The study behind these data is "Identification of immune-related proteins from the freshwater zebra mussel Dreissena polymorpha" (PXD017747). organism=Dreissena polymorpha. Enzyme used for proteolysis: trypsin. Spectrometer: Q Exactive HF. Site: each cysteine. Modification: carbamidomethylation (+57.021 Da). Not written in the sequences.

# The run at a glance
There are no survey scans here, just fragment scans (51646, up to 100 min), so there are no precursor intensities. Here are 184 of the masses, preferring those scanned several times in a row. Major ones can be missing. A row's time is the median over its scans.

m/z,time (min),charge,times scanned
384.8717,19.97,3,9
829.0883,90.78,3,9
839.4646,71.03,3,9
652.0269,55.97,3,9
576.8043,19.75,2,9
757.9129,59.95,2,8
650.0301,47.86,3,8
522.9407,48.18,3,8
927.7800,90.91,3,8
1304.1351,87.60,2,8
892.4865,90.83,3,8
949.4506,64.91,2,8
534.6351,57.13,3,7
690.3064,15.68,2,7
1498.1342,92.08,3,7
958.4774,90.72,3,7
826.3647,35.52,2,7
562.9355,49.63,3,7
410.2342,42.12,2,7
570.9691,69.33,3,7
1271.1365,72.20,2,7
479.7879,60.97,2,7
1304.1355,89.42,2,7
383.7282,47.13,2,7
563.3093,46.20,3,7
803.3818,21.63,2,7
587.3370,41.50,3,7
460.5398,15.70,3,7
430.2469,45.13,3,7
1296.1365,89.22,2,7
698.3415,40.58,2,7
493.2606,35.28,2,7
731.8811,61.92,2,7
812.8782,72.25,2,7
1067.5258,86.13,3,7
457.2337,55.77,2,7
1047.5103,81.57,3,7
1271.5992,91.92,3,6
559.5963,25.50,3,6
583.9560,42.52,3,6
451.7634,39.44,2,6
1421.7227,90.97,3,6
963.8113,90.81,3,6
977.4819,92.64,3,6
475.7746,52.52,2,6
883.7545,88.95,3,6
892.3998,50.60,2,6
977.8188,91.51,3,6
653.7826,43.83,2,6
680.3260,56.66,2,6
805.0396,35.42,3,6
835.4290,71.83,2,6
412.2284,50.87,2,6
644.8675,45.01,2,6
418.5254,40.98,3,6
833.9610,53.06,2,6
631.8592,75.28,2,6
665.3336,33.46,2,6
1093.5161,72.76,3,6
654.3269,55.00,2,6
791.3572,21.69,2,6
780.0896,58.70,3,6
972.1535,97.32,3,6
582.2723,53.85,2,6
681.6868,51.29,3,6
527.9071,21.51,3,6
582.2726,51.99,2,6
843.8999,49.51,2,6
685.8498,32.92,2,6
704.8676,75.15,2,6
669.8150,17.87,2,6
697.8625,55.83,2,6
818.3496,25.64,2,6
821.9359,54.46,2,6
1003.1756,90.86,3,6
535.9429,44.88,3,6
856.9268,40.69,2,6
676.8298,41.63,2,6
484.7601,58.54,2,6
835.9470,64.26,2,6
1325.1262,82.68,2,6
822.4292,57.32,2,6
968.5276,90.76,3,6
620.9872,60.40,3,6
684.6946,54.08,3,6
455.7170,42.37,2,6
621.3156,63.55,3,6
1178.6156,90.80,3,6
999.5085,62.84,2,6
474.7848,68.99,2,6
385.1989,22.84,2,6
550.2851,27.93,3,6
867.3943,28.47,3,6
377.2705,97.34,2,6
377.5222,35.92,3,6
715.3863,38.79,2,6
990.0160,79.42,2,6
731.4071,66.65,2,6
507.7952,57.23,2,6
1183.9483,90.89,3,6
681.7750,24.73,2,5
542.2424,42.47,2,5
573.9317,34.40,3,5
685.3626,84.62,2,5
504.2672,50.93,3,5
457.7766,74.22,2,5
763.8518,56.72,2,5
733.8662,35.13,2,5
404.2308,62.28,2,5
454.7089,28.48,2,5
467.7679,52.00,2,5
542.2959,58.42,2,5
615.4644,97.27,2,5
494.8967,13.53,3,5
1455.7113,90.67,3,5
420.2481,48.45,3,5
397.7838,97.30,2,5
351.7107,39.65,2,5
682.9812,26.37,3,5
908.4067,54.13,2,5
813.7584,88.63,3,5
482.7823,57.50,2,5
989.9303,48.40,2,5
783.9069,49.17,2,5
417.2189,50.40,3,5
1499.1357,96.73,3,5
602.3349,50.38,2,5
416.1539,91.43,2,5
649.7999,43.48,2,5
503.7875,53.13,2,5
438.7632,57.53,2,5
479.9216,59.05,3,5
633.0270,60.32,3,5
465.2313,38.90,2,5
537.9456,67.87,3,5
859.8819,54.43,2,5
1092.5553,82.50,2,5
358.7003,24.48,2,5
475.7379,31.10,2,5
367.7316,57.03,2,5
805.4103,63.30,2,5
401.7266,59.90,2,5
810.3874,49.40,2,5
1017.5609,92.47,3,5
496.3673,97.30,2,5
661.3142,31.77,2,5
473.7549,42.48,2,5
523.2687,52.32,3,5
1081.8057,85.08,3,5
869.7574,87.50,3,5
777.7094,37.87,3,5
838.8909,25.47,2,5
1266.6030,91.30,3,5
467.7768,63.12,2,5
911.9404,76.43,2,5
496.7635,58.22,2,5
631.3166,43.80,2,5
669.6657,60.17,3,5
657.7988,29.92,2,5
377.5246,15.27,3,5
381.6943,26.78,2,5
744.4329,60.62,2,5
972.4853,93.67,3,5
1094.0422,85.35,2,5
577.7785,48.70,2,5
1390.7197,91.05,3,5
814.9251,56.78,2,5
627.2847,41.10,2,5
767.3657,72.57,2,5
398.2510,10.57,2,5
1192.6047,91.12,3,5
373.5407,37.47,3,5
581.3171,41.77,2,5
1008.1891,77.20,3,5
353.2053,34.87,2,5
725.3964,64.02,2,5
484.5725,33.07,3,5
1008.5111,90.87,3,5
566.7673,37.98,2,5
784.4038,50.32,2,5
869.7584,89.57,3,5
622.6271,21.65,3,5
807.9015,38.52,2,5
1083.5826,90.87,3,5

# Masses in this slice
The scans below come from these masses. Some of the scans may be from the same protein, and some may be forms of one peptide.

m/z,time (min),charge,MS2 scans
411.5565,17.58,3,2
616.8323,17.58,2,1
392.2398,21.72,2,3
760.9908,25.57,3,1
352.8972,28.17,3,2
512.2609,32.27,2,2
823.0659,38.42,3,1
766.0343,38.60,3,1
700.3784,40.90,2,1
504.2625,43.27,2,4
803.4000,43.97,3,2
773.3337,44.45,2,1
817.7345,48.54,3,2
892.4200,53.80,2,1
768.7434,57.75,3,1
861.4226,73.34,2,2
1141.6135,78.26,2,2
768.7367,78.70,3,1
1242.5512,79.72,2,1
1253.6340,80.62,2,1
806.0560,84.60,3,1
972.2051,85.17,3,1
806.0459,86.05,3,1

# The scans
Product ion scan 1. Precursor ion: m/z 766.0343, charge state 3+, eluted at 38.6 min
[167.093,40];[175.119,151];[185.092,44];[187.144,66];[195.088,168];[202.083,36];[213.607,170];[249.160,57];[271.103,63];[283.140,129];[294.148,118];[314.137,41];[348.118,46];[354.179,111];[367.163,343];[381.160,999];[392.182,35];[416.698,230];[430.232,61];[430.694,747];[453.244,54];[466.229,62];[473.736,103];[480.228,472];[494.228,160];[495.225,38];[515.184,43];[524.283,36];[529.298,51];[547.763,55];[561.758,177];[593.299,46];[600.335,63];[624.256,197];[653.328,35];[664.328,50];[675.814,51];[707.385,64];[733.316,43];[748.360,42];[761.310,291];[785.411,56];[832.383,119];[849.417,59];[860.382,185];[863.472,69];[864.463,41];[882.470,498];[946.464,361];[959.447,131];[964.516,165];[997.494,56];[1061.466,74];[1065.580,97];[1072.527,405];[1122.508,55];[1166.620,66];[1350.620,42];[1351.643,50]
Match: HGHYEHVVYIDPGQAVAEM[Oxidation]K [99%]
Source protein: Uncharacterized protein (DPMN_117771, A0A9D4JPL9)
Annotated peaks: a2 = 167.093; b2 = 195.088; PGQ internal = 283.140; y2 = 294.148; b3-H2O = 314.137; PGQA internal = 354.179; b6++ = 381.160; YID internal = 392.182; y8-NH3++ = 416.698; y4-CH4SO = 430.232; b7++ = 430.694; PGQAV internal = 453.244; y9++ = 473.736; b8++ = 480.228; y4 = 494.228; PGQAVA internal = 524.283; y5-CH4SO = 529.298; b9++ = 561.758; y5 = 593.299; y6-CH4SO = 600.335; b5 = 624.256; y6 = 664.328; b11++ = 675.814; a6 = 733.316; b6 = 761.310; y8-CH4SO = 785.411; y8-NH3 = 832.383; y8 = 849.417; b7 = 860.382; y9-CH4SO = 882.470; y9 = 946.464; b8 = 959.447; y10-CH4SO = 997.494; b9 = 1122.508; b11 = 1350.620

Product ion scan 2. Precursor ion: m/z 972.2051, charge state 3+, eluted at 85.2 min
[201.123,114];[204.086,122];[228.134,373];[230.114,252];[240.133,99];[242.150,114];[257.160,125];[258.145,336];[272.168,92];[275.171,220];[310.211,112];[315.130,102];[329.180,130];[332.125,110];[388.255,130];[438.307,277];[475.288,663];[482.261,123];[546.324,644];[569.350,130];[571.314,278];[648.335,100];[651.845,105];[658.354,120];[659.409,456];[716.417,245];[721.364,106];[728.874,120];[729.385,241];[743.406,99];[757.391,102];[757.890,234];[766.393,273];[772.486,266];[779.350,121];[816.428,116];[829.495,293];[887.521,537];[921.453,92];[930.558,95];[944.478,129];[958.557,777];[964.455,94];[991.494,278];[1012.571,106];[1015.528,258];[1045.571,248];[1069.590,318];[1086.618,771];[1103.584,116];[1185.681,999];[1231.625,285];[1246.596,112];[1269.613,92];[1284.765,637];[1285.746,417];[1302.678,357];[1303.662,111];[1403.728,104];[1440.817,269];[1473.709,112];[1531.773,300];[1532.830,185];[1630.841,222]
Match: KPVIMFLTDGEATAGVVVQADILASIQK [99%]
Source protein: Uncharacterized protein (DPMN_117771, A0A9D4JPL9)
Annotated peaks: SI internal = 201.123; VQ internal = 228.134; TAG internal = 230.114; IQ internal = 242.150; y2-H2O = 257.160; y2-NH3 = 258.145; y2 = 275.171; PVI internal = 310.211; QAD internal = 315.130; SIQ internal = 329.180; y3 = 388.255; b4 = 438.307; y4 = 475.288; y5 = 546.324; b5 = 569.350; b12++ = 651.845; y6 = 659.409; b6 = 716.417; b14-H2O++ = 728.874; b14-NH3++ = 729.385; b15-H2O++ = 757.391; b15-NH3++ = 757.890; b15++ = 766.393; y7 = 772.486; b7 = 829.495; y8 = 887.521; b8 = 930.558; y9 = 958.557; b9 = 1045.571; y10-NH3 = 1069.590; y10 = 1086.618; y11 = 1185.681; b11 = 1231.625; y12 = 1284.765; b12 = 1302.678; b13 = 1403.728; y14 = 1440.817; b15 = 1531.773; b16 = 1630.841

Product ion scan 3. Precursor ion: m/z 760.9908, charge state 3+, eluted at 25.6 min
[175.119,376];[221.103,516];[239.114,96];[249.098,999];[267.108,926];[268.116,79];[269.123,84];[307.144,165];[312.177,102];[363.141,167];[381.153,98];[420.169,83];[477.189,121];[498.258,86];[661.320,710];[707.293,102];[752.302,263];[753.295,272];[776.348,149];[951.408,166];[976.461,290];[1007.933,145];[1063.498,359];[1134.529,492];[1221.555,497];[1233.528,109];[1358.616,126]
Match: EHNGGPNGCHSASTVDYWHR [99%]
Source protein: lysozyme (DPMN_110550, A0A9D4KC82)
Annotated peaks: y1 = 175.119; a2 = 239.114; b2-H2O = 249.098; b2 = 267.108; GPN internal = 269.123; y2 = 312.177; b3-H2O = 363.141; b3 = 381.153; b5-H2O = 477.189; y3 = 498.258; y4 = 661.320; y5 = 776.348; y7 = 976.461; y18++ = 1007.933; y8 = 1063.498; y9 = 1134.529; y10 = 1221.555; y11 = 1358.616

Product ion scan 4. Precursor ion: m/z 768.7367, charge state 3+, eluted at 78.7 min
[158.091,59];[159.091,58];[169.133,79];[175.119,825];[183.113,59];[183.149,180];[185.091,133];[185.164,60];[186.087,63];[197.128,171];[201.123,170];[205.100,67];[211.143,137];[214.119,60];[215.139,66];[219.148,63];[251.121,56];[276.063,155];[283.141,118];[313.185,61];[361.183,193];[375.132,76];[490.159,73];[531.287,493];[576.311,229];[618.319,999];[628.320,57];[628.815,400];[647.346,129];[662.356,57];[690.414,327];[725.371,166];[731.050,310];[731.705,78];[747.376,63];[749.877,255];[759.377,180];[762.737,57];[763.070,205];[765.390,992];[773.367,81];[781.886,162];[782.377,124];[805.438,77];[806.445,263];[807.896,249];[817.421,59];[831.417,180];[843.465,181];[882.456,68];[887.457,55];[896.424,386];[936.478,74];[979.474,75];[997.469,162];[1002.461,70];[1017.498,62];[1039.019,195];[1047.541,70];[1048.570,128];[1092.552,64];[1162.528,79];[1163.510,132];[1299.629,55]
Match: no reliable match

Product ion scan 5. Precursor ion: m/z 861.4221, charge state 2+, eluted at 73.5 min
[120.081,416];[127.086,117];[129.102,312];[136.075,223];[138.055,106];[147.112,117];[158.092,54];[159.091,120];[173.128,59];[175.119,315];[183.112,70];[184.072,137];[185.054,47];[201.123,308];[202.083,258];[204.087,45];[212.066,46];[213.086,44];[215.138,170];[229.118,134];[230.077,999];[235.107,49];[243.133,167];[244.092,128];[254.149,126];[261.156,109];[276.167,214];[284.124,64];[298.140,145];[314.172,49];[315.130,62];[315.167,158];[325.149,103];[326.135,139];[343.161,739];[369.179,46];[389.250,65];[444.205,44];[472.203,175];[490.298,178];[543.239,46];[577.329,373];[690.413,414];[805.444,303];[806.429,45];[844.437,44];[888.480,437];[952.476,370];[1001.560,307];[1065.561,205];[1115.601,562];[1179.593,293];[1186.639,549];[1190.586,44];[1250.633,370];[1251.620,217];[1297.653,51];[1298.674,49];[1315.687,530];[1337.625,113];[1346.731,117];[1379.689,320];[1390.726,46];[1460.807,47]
Match: NDIEANIM[Oxidation]DLSTITR [99%]
Source protein: Uncharacterized protein (DPMN_117771, A0A9D4JPL9)
Annotated peaks: y1-NH3 = 158.092; LS-CO internal = 173.128; y1 = 175.119; LS-H2O internal = 183.112; LS internal = 201.123; a2 = 202.083; b2-H2O = 212.066; TI internal = 215.138; DI internal = 229.118; b2 = 230.077; IE internal = 243.133; y2 = 276.167; IEA internal = 314.172; EAN internal = 315.130; a3 = 315.167; b3-H2O = 325.149; b3-NH3 = 326.135; b3 = 343.161; y3 = 389.250; a4 = 444.205; b4 = 472.203; y4 = 490.298; b5 = 543.239; y5 = 577.329; y6 = 690.413; y7 = 805.444; y8-CH4SO = 888.480; y8 = 952.476; y9-CH4SO = 1001.560; y9 = 1065.561; y10-CH4SO = 1115.601; y10 = 1179.593; y11-CH4SO = 1186.639; y11 = 1250.633; y12-CH4SO = 1315.687; y12 = 1379.689

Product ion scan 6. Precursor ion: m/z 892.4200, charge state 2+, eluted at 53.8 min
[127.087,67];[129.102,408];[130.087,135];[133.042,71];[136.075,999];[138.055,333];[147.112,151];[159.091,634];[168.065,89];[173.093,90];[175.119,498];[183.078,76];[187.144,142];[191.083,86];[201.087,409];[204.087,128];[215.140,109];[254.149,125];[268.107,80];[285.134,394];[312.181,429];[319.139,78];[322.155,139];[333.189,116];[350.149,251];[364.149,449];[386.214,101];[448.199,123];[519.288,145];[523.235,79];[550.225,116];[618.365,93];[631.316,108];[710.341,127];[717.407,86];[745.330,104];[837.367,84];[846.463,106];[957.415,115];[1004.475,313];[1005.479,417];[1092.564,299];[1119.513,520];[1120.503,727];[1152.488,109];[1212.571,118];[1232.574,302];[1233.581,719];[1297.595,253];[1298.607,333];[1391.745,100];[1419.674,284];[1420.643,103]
Match: EAYWIDCGRPGGSWK via the M+2 peak [90%]
Source protein: lysozyme (DPMN_110550, A0A9D4KC82)
Annotated peaks: y1-H2O = 129.102; y1-NH3 = 130.087; immonium C(cam) = 133.042; immonium Y = 136.075; y1 = 147.112; immonium W = 159.091; a2 = 173.093; b2-H2O = 183.078; b2 = 201.087; y2 = 333.189; b3 = 364.149; b4 = 550.225; y6 = 631.316; y9 = 1004.475; y9 13C = 1005.479; y10 = 1119.513; y11 = 1232.574; y11 13C = 1233.581

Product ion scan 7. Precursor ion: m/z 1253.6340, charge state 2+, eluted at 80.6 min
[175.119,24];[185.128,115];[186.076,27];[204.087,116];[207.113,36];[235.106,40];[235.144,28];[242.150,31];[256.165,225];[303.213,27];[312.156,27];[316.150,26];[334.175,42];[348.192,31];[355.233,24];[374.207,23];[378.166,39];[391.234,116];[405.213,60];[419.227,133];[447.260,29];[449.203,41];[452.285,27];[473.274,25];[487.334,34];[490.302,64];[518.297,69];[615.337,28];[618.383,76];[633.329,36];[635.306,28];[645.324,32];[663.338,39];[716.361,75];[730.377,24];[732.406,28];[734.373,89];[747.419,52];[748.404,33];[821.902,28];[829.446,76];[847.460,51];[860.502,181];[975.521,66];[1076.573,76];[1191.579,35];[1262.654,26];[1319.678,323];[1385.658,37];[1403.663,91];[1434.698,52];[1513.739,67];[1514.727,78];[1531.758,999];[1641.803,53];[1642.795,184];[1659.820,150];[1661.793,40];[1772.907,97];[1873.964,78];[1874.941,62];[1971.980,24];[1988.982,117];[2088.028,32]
Match: ALAYVDTLQPDGWTDIEMALRK [99%]
Source protein: Uncharacterized protein (DPMN_117771, A0A9D4JPL9)
Annotated peaks: b2 = 185.128; AY-CO internal = 207.113; AY internal = 235.106; LQ internal = 242.150; b3 = 256.165; y2 = 303.213; VDT internal = 316.150; AYV internal = 334.175; LAY internal = 348.192; YVD internal = 378.166; a4 = 391.234; b4 = 419.227; LAYV internal = 447.260; AYVD internal = 449.203; y4 = 487.334; a5 = 490.302; b5 = 518.297; y5 = 618.383; b6 = 633.329; b7-H2O = 716.361; b7 = 734.373; y6 = 747.419; y14-NH3++ = 821.902; b8-H2O = 829.446; b8 = 847.460; y7 = 860.502; b9 = 975.521; y9 = 1076.573; y10 = 1262.654; y11 = 1319.678; y12 = 1434.698; b14-H2O = 1513.739; b14-NH3 = 1514.727; b14 = 1531.758; y14-H2O = 1641.803; y14-NH3 = 1642.795; y14 = 1659.820; y15 = 1772.907; y16 = 1873.964; y17-NH3 = 1971.980; y17 = 1988.982; y18 = 2088.028

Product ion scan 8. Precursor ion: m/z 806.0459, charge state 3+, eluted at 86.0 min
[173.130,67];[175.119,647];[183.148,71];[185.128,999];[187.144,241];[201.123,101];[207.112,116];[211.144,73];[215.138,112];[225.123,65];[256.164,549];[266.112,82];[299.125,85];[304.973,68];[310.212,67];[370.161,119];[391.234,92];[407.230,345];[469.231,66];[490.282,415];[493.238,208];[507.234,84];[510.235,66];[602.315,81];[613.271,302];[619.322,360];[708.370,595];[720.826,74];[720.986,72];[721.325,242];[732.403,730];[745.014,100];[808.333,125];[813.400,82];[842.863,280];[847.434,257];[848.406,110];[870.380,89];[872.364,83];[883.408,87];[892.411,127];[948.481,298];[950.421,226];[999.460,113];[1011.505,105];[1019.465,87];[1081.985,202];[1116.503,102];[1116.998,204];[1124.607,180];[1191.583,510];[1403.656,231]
Match: ALAYVDTLQPDGWTDIEMALR plus a potassium ion in place of a proton (+37.956 Da), site not determined [90%]
Source protein: Uncharacterized protein (DPMN_117771, A0A9D4JPL9)
Annotated peaks: y1 = 175.119; b2 = 185.128; TL-CO internal = 187.144; TL internal = 215.138; b3 = 256.164; y4 = 490.282; y5 = 619.322; y6 = 732.403; y7 = 847.434; y15-H2O++ = 883.408; y15++ = 892.411; y8 = 948.481; y17++ = 999.460; y19++ = 1116.503; y19++ 13C = 1116.998; y10 = 1191.583

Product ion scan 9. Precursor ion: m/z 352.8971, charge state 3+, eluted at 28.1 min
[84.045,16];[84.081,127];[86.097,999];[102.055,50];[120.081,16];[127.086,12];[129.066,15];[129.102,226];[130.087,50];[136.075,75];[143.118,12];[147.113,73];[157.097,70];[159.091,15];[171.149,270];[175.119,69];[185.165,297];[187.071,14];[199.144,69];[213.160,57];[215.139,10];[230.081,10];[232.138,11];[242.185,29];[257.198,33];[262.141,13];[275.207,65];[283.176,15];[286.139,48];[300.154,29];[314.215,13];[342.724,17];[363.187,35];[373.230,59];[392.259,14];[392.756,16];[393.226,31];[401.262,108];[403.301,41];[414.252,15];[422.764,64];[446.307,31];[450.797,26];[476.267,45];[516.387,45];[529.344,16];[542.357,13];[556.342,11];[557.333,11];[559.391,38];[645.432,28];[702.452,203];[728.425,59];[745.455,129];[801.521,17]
Match: [Carbamyl]-IVVGEIKKK [60%]; or IVVGEIK[Carbamyl]KK [25%]; or other [15%]
Source protein: Uncharacterized protein (DPMN_117771, A0A9D4JPL9), if the peptide is right
Annotated peaks, taking the likeliest candidate: immonium E-H2O = 84.045; immonium K-NH3 = 84.081; immonium L/I = 86.097; immonium E = 102.055; a1 = 129.102; y1-NH3 = 130.087; y1 = 147.113; b1 = 157.097; VV-CO internal = 171.149; GE internal = 187.071; VV internal = 199.144; IK internal = 242.185; y2-H2O = 257.198; y2 = 275.207; VGE internal = 286.139; GEI internal = 300.154; y5-H2O++ = 314.215; y6-H2O++ = 342.724; y7-H2O++ = 392.259; y7-NH3++ = 392.756; y7++ = 401.262; y3 = 403.301; y8++ = 450.797; y4 = 516.387; y5 = 645.432; y6 = 702.452; y7 = 801.521

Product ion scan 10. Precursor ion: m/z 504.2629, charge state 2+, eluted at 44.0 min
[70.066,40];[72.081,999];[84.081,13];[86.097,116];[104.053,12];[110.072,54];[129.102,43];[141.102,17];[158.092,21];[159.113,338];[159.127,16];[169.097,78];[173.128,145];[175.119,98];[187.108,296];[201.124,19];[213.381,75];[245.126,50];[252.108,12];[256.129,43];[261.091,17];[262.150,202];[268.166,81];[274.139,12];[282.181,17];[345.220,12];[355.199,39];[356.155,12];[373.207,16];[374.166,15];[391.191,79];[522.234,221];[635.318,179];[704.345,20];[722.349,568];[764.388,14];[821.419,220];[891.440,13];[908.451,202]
Match: VSVSIMESR [99%]
Source protein: Uncharacterized protein (DPMN_117771, A0A9D4JPL9)
Annotated peaks: immonium V = 72.081; immonium L/I = 86.097; immonium M = 104.053; y1-NH3 = 158.092; a2 = 159.113; b2-H2O = 169.097; SI-CO internal = 173.128; y1 = 175.119; b2 = 187.108; SI internal = 201.124; y2-NH3 = 245.126; SVS-H2O internal = 256.129; ME internal = 261.091; y2 = 262.150; b3-H2O = 268.166; SVS internal = 274.139; b4-H2O = 355.199; b4 = 373.207; y3-NH3 = 374.166; y3 = 391.191; y4 = 522.234; y5 = 635.318; y6-H2O = 704.345; y6 = 722.349; y7 = 821.419; y8 = 908.451

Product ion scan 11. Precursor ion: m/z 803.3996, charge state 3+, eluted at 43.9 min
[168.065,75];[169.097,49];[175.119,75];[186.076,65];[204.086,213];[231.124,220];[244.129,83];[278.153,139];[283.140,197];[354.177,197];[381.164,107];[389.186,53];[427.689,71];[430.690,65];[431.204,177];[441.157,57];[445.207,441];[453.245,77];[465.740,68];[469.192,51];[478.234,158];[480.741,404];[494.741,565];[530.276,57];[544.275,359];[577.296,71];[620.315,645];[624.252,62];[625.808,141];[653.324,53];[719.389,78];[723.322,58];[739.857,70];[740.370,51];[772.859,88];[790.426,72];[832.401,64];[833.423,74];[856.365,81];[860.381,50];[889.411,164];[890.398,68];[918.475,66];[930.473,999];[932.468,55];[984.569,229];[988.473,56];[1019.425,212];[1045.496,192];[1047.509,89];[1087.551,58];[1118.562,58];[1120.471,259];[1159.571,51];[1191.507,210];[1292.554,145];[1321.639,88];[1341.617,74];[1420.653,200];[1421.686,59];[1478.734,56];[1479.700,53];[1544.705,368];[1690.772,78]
Match: KHGHYEHVVYIDPGQAVAEMK [99%]
Source protein: Uncharacterized protein (DPMN_117771, A0A9D4JPL9)
Annotated peaks: y2 = 278.153; PGQ internal = 283.140; PGQA internal = 354.177; y3-H2O = 389.186; b7++ = 445.207; PGQAV internal = 453.245; y9++ = 465.740; y4 = 478.234; b8++ = 494.741; b9++ = 544.275; y5 = 577.296; b10++ = 625.808; b12++ = 739.857; y8 = 833.423; b7 = 889.411; y9 = 930.473; b8 = 988.473; y10 = 1045.496; b9 = 1087.551; y12 = 1321.639; b12 = 1478.734

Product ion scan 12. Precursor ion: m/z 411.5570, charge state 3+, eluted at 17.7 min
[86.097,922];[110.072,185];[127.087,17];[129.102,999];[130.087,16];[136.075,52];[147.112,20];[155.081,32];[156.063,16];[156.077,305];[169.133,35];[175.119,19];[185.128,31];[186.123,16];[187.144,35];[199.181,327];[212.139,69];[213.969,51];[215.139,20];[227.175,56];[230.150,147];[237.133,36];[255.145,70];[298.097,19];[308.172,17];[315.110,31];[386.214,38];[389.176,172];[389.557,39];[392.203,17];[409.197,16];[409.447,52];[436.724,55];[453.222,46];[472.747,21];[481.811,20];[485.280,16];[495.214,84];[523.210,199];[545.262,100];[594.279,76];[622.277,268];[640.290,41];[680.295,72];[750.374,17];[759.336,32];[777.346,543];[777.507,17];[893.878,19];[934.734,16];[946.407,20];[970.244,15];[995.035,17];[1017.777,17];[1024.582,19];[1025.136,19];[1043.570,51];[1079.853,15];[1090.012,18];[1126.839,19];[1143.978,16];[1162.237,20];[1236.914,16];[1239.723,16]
Match: LLTKPGCAHVH [99%]
Source protein: lysozyme (DPMN_110550, A0A9D4KC82)
Annotated peaks: immonium L/I = 86.097; immonium H = 110.072; PG-CO internal = 127.087; PG internal = 155.081; y1 = 156.077; LT-CO internal = 187.144; a2 = 199.181; TK-H2O internal = 212.139; LT internal = 215.139; b2 = 227.175; TK internal = 230.150; y2-H2O = 237.133; y2 = 255.145; AHV internal = 308.172; PGC internal = 315.110; y7++ = 389.176; y3 = 392.203; y8++ = 453.222; PGCAH internal = 523.210; PGCAHV internal = 622.277; y6 = 680.295; y7 = 777.346

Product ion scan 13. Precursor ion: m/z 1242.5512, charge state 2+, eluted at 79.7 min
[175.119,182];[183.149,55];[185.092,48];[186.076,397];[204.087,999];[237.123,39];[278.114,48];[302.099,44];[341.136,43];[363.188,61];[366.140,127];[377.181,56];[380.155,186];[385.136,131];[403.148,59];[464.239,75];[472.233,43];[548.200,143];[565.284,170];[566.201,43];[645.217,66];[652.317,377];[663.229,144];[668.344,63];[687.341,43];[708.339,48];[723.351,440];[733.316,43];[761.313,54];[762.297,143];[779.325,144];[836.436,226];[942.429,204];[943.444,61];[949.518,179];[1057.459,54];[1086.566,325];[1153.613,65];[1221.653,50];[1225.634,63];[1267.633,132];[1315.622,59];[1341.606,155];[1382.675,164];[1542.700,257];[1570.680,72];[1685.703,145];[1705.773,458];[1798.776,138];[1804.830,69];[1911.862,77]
Match: no peptide assigned

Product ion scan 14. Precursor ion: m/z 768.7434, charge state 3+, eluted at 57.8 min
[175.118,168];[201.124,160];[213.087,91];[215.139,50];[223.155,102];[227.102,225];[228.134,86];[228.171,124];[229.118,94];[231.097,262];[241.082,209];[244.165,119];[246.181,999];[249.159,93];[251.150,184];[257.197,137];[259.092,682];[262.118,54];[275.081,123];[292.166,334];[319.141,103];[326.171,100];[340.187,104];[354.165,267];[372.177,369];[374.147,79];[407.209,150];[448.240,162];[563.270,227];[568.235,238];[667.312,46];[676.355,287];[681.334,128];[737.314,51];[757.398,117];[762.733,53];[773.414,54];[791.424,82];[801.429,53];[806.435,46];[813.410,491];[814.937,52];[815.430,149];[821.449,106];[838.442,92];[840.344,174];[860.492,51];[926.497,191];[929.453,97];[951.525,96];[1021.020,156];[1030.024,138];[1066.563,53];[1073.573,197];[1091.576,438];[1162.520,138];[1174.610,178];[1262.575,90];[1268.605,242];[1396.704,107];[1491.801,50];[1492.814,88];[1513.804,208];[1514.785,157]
Match: EELYKKPEITFLHIDSDVK [99%]
Source protein: Uncharacterized protein (DPMN_117771, A0A9D4JPL9)
Annotated peaks: ID-CO internal = 201.124; IT internal = 215.139; LH-CO internal = 223.155; PE internal = 227.102; y2-H2O = 228.171; ID internal = 229.118; a2 = 231.097; b2-H2O = 241.082; y2 = 246.181; LH internal = 251.150; KK internal = 257.197; b2 = 259.092; YK internal = 292.166; PEI internal = 340.187; b3-H2O = 354.165; b3 = 372.177; y7++ = 407.209; y4 = 448.240; y5 = 563.270; y6 = 676.355; y13++ = 757.398; precursor-H2O+++ = 762.733; b6-H2O = 773.414; b6 = 791.424; y7 = 813.410; b13++ = 814.937; y14++ = 821.449; y8 = 926.497; b17-H2O++ = 1021.020; b17++ = 1030.024; y9 = 1073.573; y10 = 1174.610; b12 = 1491.801; b12 13C = 1492.814; y13 = 1513.804

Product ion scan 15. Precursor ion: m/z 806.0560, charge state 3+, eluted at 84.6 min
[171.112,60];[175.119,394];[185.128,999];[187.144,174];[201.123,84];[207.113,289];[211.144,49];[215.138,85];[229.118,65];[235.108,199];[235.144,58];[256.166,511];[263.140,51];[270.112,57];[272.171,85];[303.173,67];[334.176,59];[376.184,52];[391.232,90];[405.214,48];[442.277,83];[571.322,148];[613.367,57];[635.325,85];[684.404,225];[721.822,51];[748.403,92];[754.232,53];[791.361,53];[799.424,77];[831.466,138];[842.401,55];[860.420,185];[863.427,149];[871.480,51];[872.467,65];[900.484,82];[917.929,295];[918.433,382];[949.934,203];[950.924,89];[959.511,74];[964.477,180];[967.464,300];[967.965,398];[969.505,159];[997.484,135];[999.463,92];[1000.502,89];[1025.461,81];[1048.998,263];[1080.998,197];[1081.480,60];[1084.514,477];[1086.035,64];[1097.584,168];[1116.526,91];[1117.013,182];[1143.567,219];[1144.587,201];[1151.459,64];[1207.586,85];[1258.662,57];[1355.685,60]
The same precursor as scan 8. A modification may sit on another residue here, which would move the fragments between the two sites. Recurring here: that scan's b2, b3, y1, y17++ and y19++.
Match: ALAYVDTLQPDGWTDIEM[Oxidation]ALR, carrying a sodium ion in place of a proton (+21.982 Da) at an undetermined site [90%]
Source protein: Uncharacterized protein (DPMN_117771, A0A9D4JPL9)
Annotated peaks: y1 = 175.119; b2 = 185.128; b3 = 256.166; AYV internal = 334.176; y4-CH4SO = 442.277; y5-CH4SO = 571.322; y5 = 635.325; y6-CH4SO = 684.404; y6 = 748.403; y7 = 863.427; y8-CH4SO = 900.484; y16-CH4SO++ = 917.929; y16-CH4SO++ 13C = 918.433; y16++ = 949.934; y8 = 964.477; y17-CH4SO++ = 967.464; y17-CH4SO++ 13C = 967.965; a9 = 969.505; b9 = 997.484; y17++ = 999.463; y18-CH4SO++ = 1048.998; y18++ = 1080.998; y19-CH4SO++ = 1084.514; y19++ = 1116.526; y10 = 1207.586

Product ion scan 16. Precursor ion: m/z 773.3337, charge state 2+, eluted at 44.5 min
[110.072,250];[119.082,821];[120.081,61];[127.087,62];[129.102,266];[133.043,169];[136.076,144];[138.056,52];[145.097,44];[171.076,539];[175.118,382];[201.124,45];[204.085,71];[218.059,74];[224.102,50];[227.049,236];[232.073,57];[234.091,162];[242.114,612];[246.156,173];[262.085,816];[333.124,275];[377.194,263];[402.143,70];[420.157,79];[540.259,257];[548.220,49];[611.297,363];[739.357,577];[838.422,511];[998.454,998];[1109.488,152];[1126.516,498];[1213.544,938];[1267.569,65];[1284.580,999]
Match: TCASQCVQAYMAR [99%]
Source protein: lysozyme (DPMN_110550, A0A9D4KC82)
Annotated peaks: immonium C(cam) = 133.043; immonium Y = 136.076; y1 = 175.118; CA internal = 232.073; a2 = 234.091; y2 = 246.156; b2 = 262.085; b3 = 333.124; y3 = 377.194; b4-H2O = 402.143; b4 = 420.157; y4 = 540.259; y5 = 611.297; y6 = 739.357; y7 = 838.422; y8 = 998.454; y9-NH3 = 1109.488; y9 = 1126.516; y10 = 1213.544; y11 = 1284.580

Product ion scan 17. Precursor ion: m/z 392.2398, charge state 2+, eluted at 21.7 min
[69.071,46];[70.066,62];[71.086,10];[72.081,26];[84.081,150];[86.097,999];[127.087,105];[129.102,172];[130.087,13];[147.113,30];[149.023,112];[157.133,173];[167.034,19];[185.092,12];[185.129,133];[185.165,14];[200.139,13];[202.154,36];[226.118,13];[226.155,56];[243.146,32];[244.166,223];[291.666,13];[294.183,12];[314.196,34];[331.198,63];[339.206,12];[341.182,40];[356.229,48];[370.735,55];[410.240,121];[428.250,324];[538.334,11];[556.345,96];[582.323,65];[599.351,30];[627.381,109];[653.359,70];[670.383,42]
Match: IAK[Carbamyl]PSPK [75%]; or [Carbamyl]-IAKPSPK [15%]
Source protein: Uncharacterized protein (DPMN_117771, A0A9D4JPL9)
Annotated peaks, taking the likeliest candidate: immonium P = 70.066; immonium K-NH3 = 84.081; immonium L/I = 86.097; y1-H2O = 129.102; y1-NH3 = 130.087; y1 = 147.113; a2 = 157.133; PS internal = 185.092; b2 = 185.129; y2-H2O = 226.155; AK[Carbamyl] internal = 243.146; y2 = 244.166; y5-NH3++ = 291.666; y3 = 331.198; b3-NH3 = 339.206; b3 = 356.229; y4-H2O = 410.240; y4 = 428.250; y5-NH3 = 582.323; y5 = 599.351; y6-NH3 = 653.359; y6 = 670.383

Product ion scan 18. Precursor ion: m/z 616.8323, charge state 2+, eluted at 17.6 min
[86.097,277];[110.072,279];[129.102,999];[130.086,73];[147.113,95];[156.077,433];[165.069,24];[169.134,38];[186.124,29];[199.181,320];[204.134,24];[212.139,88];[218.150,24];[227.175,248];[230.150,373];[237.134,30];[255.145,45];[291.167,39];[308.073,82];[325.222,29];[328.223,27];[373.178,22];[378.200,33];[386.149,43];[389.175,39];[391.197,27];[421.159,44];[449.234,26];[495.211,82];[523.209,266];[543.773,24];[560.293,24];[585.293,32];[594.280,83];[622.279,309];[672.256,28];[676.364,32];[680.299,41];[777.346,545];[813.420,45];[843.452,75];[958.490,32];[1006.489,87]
Same neutral mass as scan 12, in a different charge state and at about the same time. Shared peaks include scan 12's b2, y1, y2, y6, y7 and y7++.
Match: LLTKPGCAHVH [99%]
Source protein: lysozyme (DPMN_110550, A0A9D4KC82)
Annotated peaks: immonium L/I = 86.097; immonium H = 110.072; y1 = 156.077; a2 = 199.181; TK-H2O internal = 212.139; b2 = 227.175; TK internal = 230.150; y2-H2O = 237.134; y2 = 255.145; b3 = 328.223; PGCA internal = 386.149; y7++ = 389.175; PGCAH internal = 523.209; y10++ = 560.293; PGCAHV internal = 622.279; y6 = 680.299; y7 = 777.346; y9 = 1006.489

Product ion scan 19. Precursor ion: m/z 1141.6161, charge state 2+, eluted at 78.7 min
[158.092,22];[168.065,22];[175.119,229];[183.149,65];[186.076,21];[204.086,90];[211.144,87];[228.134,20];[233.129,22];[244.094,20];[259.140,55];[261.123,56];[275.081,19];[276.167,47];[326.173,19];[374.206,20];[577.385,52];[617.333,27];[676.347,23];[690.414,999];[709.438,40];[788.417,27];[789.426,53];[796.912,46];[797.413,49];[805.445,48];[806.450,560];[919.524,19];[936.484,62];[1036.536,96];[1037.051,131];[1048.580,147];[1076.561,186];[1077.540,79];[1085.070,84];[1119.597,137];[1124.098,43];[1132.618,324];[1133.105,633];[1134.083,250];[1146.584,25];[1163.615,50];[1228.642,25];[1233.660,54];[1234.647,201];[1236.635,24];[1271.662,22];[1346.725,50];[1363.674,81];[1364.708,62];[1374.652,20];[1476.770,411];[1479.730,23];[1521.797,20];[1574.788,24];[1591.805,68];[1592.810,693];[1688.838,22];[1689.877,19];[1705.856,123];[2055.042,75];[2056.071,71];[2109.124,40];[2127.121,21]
Compared with scan 5, the neutral mass is about 560.39 Da heavier. Shared peaks include scan 5's y1, y2, y6 and y7.
Match: IPPLRNDIEANIMDLSTITR [99%]
Source protein: Uncharacterized protein (DPMN_117771, A0A9D4JPL9)
Annotated peaks: y1-NH3 = 158.092; y1 = 175.119; a2 = 183.149; b2 = 211.144; NI internal = 228.134; y2-NH3 = 259.140; y2 = 276.167; b5 = 577.385; b11++ = 617.333; y6 = 690.414; y7-NH3 = 788.417; b7-NH3 = 789.426; b14++ = 796.912; b14++ 13C = 797.413; y7 = 805.445; b7 = 806.450; b8 = 919.524; y8 = 936.484; y18++ = 1036.536; b9 = 1048.580; y19-NH3++ = 1076.561; y19++ = 1085.070; precursor-H2O++ = 1132.618; precursor-NH3++ = 1133.105; y10-NH3 = 1146.584; y10 = 1163.615; b11 = 1233.660; y11 = 1234.647; b12 = 1346.725; y12 = 1363.674; y13 = 1476.770; b14-H2O = 1574.788; y14 = 1591.805; b14 = 1592.810; y15 = 1705.856; y18-NH3 = 2055.042

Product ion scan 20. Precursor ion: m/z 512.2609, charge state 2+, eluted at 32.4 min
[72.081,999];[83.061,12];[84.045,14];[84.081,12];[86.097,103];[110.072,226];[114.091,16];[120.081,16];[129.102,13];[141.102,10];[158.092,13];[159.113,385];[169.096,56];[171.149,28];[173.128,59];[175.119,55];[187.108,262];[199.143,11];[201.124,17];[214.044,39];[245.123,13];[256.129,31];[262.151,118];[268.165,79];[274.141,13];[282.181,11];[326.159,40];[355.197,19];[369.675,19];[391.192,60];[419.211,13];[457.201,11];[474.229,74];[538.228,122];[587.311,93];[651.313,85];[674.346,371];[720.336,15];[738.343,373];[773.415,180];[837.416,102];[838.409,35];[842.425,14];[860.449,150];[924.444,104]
Against scan 10, the neutral mass is about 16.00 Da heavier. Shared peaks include that scan's b2, y1, y2 and y3. Shifted by that mass: scan 10's y4 to 538.228, y5 to 651.313, y6 to 738.343, y7 to 837.416, y8 to 924.444.
Match: VSVSIM[Oxidation]ESR [99%]
Source protein: Uncharacterized protein (DPMN_117771, A0A9D4JPL9)
Annotated peaks: immonium V = 72.081; immonium E-H2O = 84.045; immonium L/I = 86.097; y1-NH3 = 158.092; a2 = 159.113; b2-H2O = 169.096; SI-CO internal = 173.128; y1 = 175.119; b2 = 187.108; SI internal = 201.124; y2-NH3 = 245.123; SVS-H2O internal = 256.129; y2 = 262.151; b3-H2O = 268.165; SVS internal = 274.141; y5++ = 326.159; b4-H2O = 355.197; y6++ = 369.675; y3 = 391.192; y7++ = 419.211; y4-CH4SO = 474.229; y4 = 538.228; y5-CH4SO = 587.311; y5 = 651.313; y6-CH4SO = 674.346; y6-H2O = 720.336; y6 = 738.343; y7-CH4SO = 773.415; y7 = 837.416; y8-CH4SO = 860.449; y8 = 924.444

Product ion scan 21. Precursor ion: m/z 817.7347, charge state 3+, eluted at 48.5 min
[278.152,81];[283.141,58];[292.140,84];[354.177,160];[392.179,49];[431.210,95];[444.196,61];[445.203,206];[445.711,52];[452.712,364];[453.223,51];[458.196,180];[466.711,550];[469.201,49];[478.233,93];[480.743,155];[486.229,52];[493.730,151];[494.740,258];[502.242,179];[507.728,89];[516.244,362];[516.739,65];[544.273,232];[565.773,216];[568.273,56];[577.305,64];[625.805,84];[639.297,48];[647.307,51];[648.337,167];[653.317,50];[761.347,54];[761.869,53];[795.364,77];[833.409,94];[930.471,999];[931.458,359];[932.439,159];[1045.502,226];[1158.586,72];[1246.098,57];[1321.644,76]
Compared with scan 11, this peptide measures about 43.01 Da heavier. The peaks in common include scan 11's y2, y4, y5, y8, y9, y10 and y12. Moved by the same mass, divided by the ion's charge: scan 11's b7++ to 466.711, b8++ to 516.244, b9++ to 565.773, b10++ to 647.307.
Match: K[Carbamyl]HGHYEHVVYIDPGQAVAEMK [80%]; or [Carbamyl]-KHGHYEHVVYIDPGQAVAEMK [10%]
Source protein: Uncharacterized protein (DPMN_117771, A0A9D4JPL9)
Annotated peaks, taking the likeliest candidate: y2 = 278.152; PGQ internal = 283.141; b2-NH3 = 292.140; PGQA internal = 354.177; YID internal = 392.179; b7-NH3++ = 458.196; b7++ = 466.711; y4 = 478.233; b4-NH3 = 486.229; b8-NH3++ = 507.728; b8++ = 516.244; b9++ = 565.773; y5 = 577.305; b10++ = 647.307; y6 = 648.337; b6 = 795.364; y8 = 833.409; y9 = 930.471; y10 = 1045.502; y11 = 1158.586; y12 = 1321.644

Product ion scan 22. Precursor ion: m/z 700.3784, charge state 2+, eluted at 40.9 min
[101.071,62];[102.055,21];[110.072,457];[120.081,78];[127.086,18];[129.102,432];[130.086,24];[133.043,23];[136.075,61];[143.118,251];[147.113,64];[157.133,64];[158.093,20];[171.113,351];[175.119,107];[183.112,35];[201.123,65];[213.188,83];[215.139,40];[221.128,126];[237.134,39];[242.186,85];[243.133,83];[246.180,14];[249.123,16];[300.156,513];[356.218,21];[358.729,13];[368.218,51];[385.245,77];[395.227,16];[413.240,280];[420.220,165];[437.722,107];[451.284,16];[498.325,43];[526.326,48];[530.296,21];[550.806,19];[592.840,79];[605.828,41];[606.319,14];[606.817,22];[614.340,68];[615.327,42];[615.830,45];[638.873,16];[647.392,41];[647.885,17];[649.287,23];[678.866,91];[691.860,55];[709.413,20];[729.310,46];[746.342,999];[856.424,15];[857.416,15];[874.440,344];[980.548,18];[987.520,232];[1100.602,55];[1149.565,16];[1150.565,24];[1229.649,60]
Match: GIELLKPNDTSGR [99%]
Source protein: Uncharacterized protein (DPMN_117771, A0A9D4JPL9)
Annotated peaks: immonium E = 102.055; a2 = 143.118; y1-NH3 = 158.093; b2 = 171.113; y1 = 175.119; IE-CO internal = 215.139; LK internal = 242.186; IE internal = 243.133; b3 = 300.156; IEL internal = 356.218; a4 = 385.245; b4-H2O = 395.227; b4 = 413.240; y4 = 420.220; y8++ = 437.722; a5 = 498.325; b5 = 526.326; y10++ = 550.806; y11-H2O++ = 606.319; y11-NH3++ = 606.817; y11++ = 615.327; y11++ 13C = 615.830; y6 = 649.287; precursor-NH3++ = 691.860; y7-NH3 = 729.310; y7 = 746.342; y8-H2O = 856.424; y8-NH3 = 857.416; y8 = 874.440; b9 = 980.548; y9 = 987.520; y10 = 1100.602; y11 = 1229.649

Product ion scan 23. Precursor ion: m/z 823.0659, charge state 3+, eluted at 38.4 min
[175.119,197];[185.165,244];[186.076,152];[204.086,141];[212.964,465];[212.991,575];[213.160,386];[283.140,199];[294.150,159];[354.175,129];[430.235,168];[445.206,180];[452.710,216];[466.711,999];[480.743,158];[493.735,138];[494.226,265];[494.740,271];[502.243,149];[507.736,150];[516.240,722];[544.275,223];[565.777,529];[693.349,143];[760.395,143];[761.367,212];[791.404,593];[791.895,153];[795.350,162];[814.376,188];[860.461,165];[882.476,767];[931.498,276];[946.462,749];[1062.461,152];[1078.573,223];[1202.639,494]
Match: K[Carbamyl]HGHYEHVVYIDPGQAVAEM[Oxidation]K [40%]; or other [60%]
Source protein: Uncharacterized protein (DPMN_117771, A0A9D4JPL9), if the peptide is right
Annotated peaks: PGQ internal = 283.140; y2 = 294.150; PGQA internal = 354.175; b7++ = 466.711; y4 = 494.226; b8-NH3++ = 507.736; b8++ = 516.240; b9++ = 565.777; b12++ = 761.367; b6 = 795.350; y9 = 946.462

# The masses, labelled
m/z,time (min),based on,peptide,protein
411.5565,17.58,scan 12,LLTKPGCAHVH,lysozyme (A0A9D4KC82)
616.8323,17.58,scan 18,LLTKPGCAHVH,lysozyme (A0A9D4KC82)
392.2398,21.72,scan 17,IAK[Carbamyl]PSPK (site uncertain),Uncharacterized protein (A0A9D4JPL9)
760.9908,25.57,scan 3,EHNGGPNGCHSASTVDYWHR,lysozyme (A0A9D4KC82)
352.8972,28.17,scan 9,[Carbamyl]-IVVGEIKKK (uncertain),"Uncharacterized protein (A0A9D4JPL9), if the peptide is right"
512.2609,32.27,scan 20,VSVSIM[Oxidation]ESR,Uncharacterized protein (A0A9D4JPL9)
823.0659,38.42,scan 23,K[Carbamyl]HGHYEHVVYIDPGQAVAEM[Oxidation]K (only a guess),"Uncharacterized protein (A0A9D4JPL9), if the peptide is right"
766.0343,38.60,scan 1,HGHYEHVVYIDPGQAVAEM[Oxidation]K,Uncharacterized protein (A0A9D4JPL9)
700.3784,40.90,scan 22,GIELLKPNDTSGR,Uncharacterized protein (A0A9D4JPL9)
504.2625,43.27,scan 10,VSVSIMESR,Uncharacterized protein (A0A9D4JPL9)
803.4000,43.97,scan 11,KHGHYEHVVYIDPGQAVAEMK,Uncharacterized protein (A0A9D4JPL9)
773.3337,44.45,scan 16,TCASQCVQAYMAR,lysozyme (A0A9D4KC82)
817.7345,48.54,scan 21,K[Carbamyl]HGHYEHVVYIDPGQAVAEMK (site uncertain),Uncharacterized protein (A0A9D4JPL9)
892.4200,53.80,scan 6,EAYWIDCGRPGGSWK via the M+2 peak,lysozyme (A0A9D4KC82)
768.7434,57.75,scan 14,EELYKKPEITFLHIDSDVK,Uncharacterized protein (A0A9D4JPL9)
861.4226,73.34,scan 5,NDIEANIM[Oxidation]DLSTITR,Uncharacterized protein (A0A9D4JPL9)
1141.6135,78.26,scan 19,IPPLRNDIEANIMDLSTITR,Uncharacterized protein (A0A9D4JPL9)
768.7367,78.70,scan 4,unknown,-
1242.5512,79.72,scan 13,unknown,-
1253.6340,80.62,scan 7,ALAYVDTLQPDGWTDIEMALRK,Uncharacterized protein (A0A9D4JPL9)
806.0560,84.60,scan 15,ALAYVDTLQPDGWTDIEM[Oxidation]ALR with a sodium ion in place of a proton (+21.982 Da); the site is not settled,Uncharacterized protein (A0A9D4JPL9)
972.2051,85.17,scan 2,KPVIMFLTDGEATAGVVVQADILASIQK,Uncharacterized protein (A0A9D4JPL9)
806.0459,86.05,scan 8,ALAYVDTLQPDGWTDIEMALR with a potassium ion in place of a proton (+37.956 Da) (unlocalised),Uncharacterized protein (A0A9D4JPL9)

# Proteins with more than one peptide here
- Scans 1, 2, 5, 7, 8, 10, 11, 14, 15, 17, 19, 20, 21 and 22: 11 peptides of Uncharacterized protein (DPMN_117771, A0A9D4JPL9). These scans cover residues 23-41, 149-178, 185-211, 337-371 and 375-402 of its 884 residues. Scans 9 and 23 may belong here too.
- Scans 3, 6, 12, 16 and 18: 4 peptides of lysozyme (DPMN_110550, A0A9D4KC82). These scans cover residues 79-93, 100-112 and 129-159 of its 159 residues.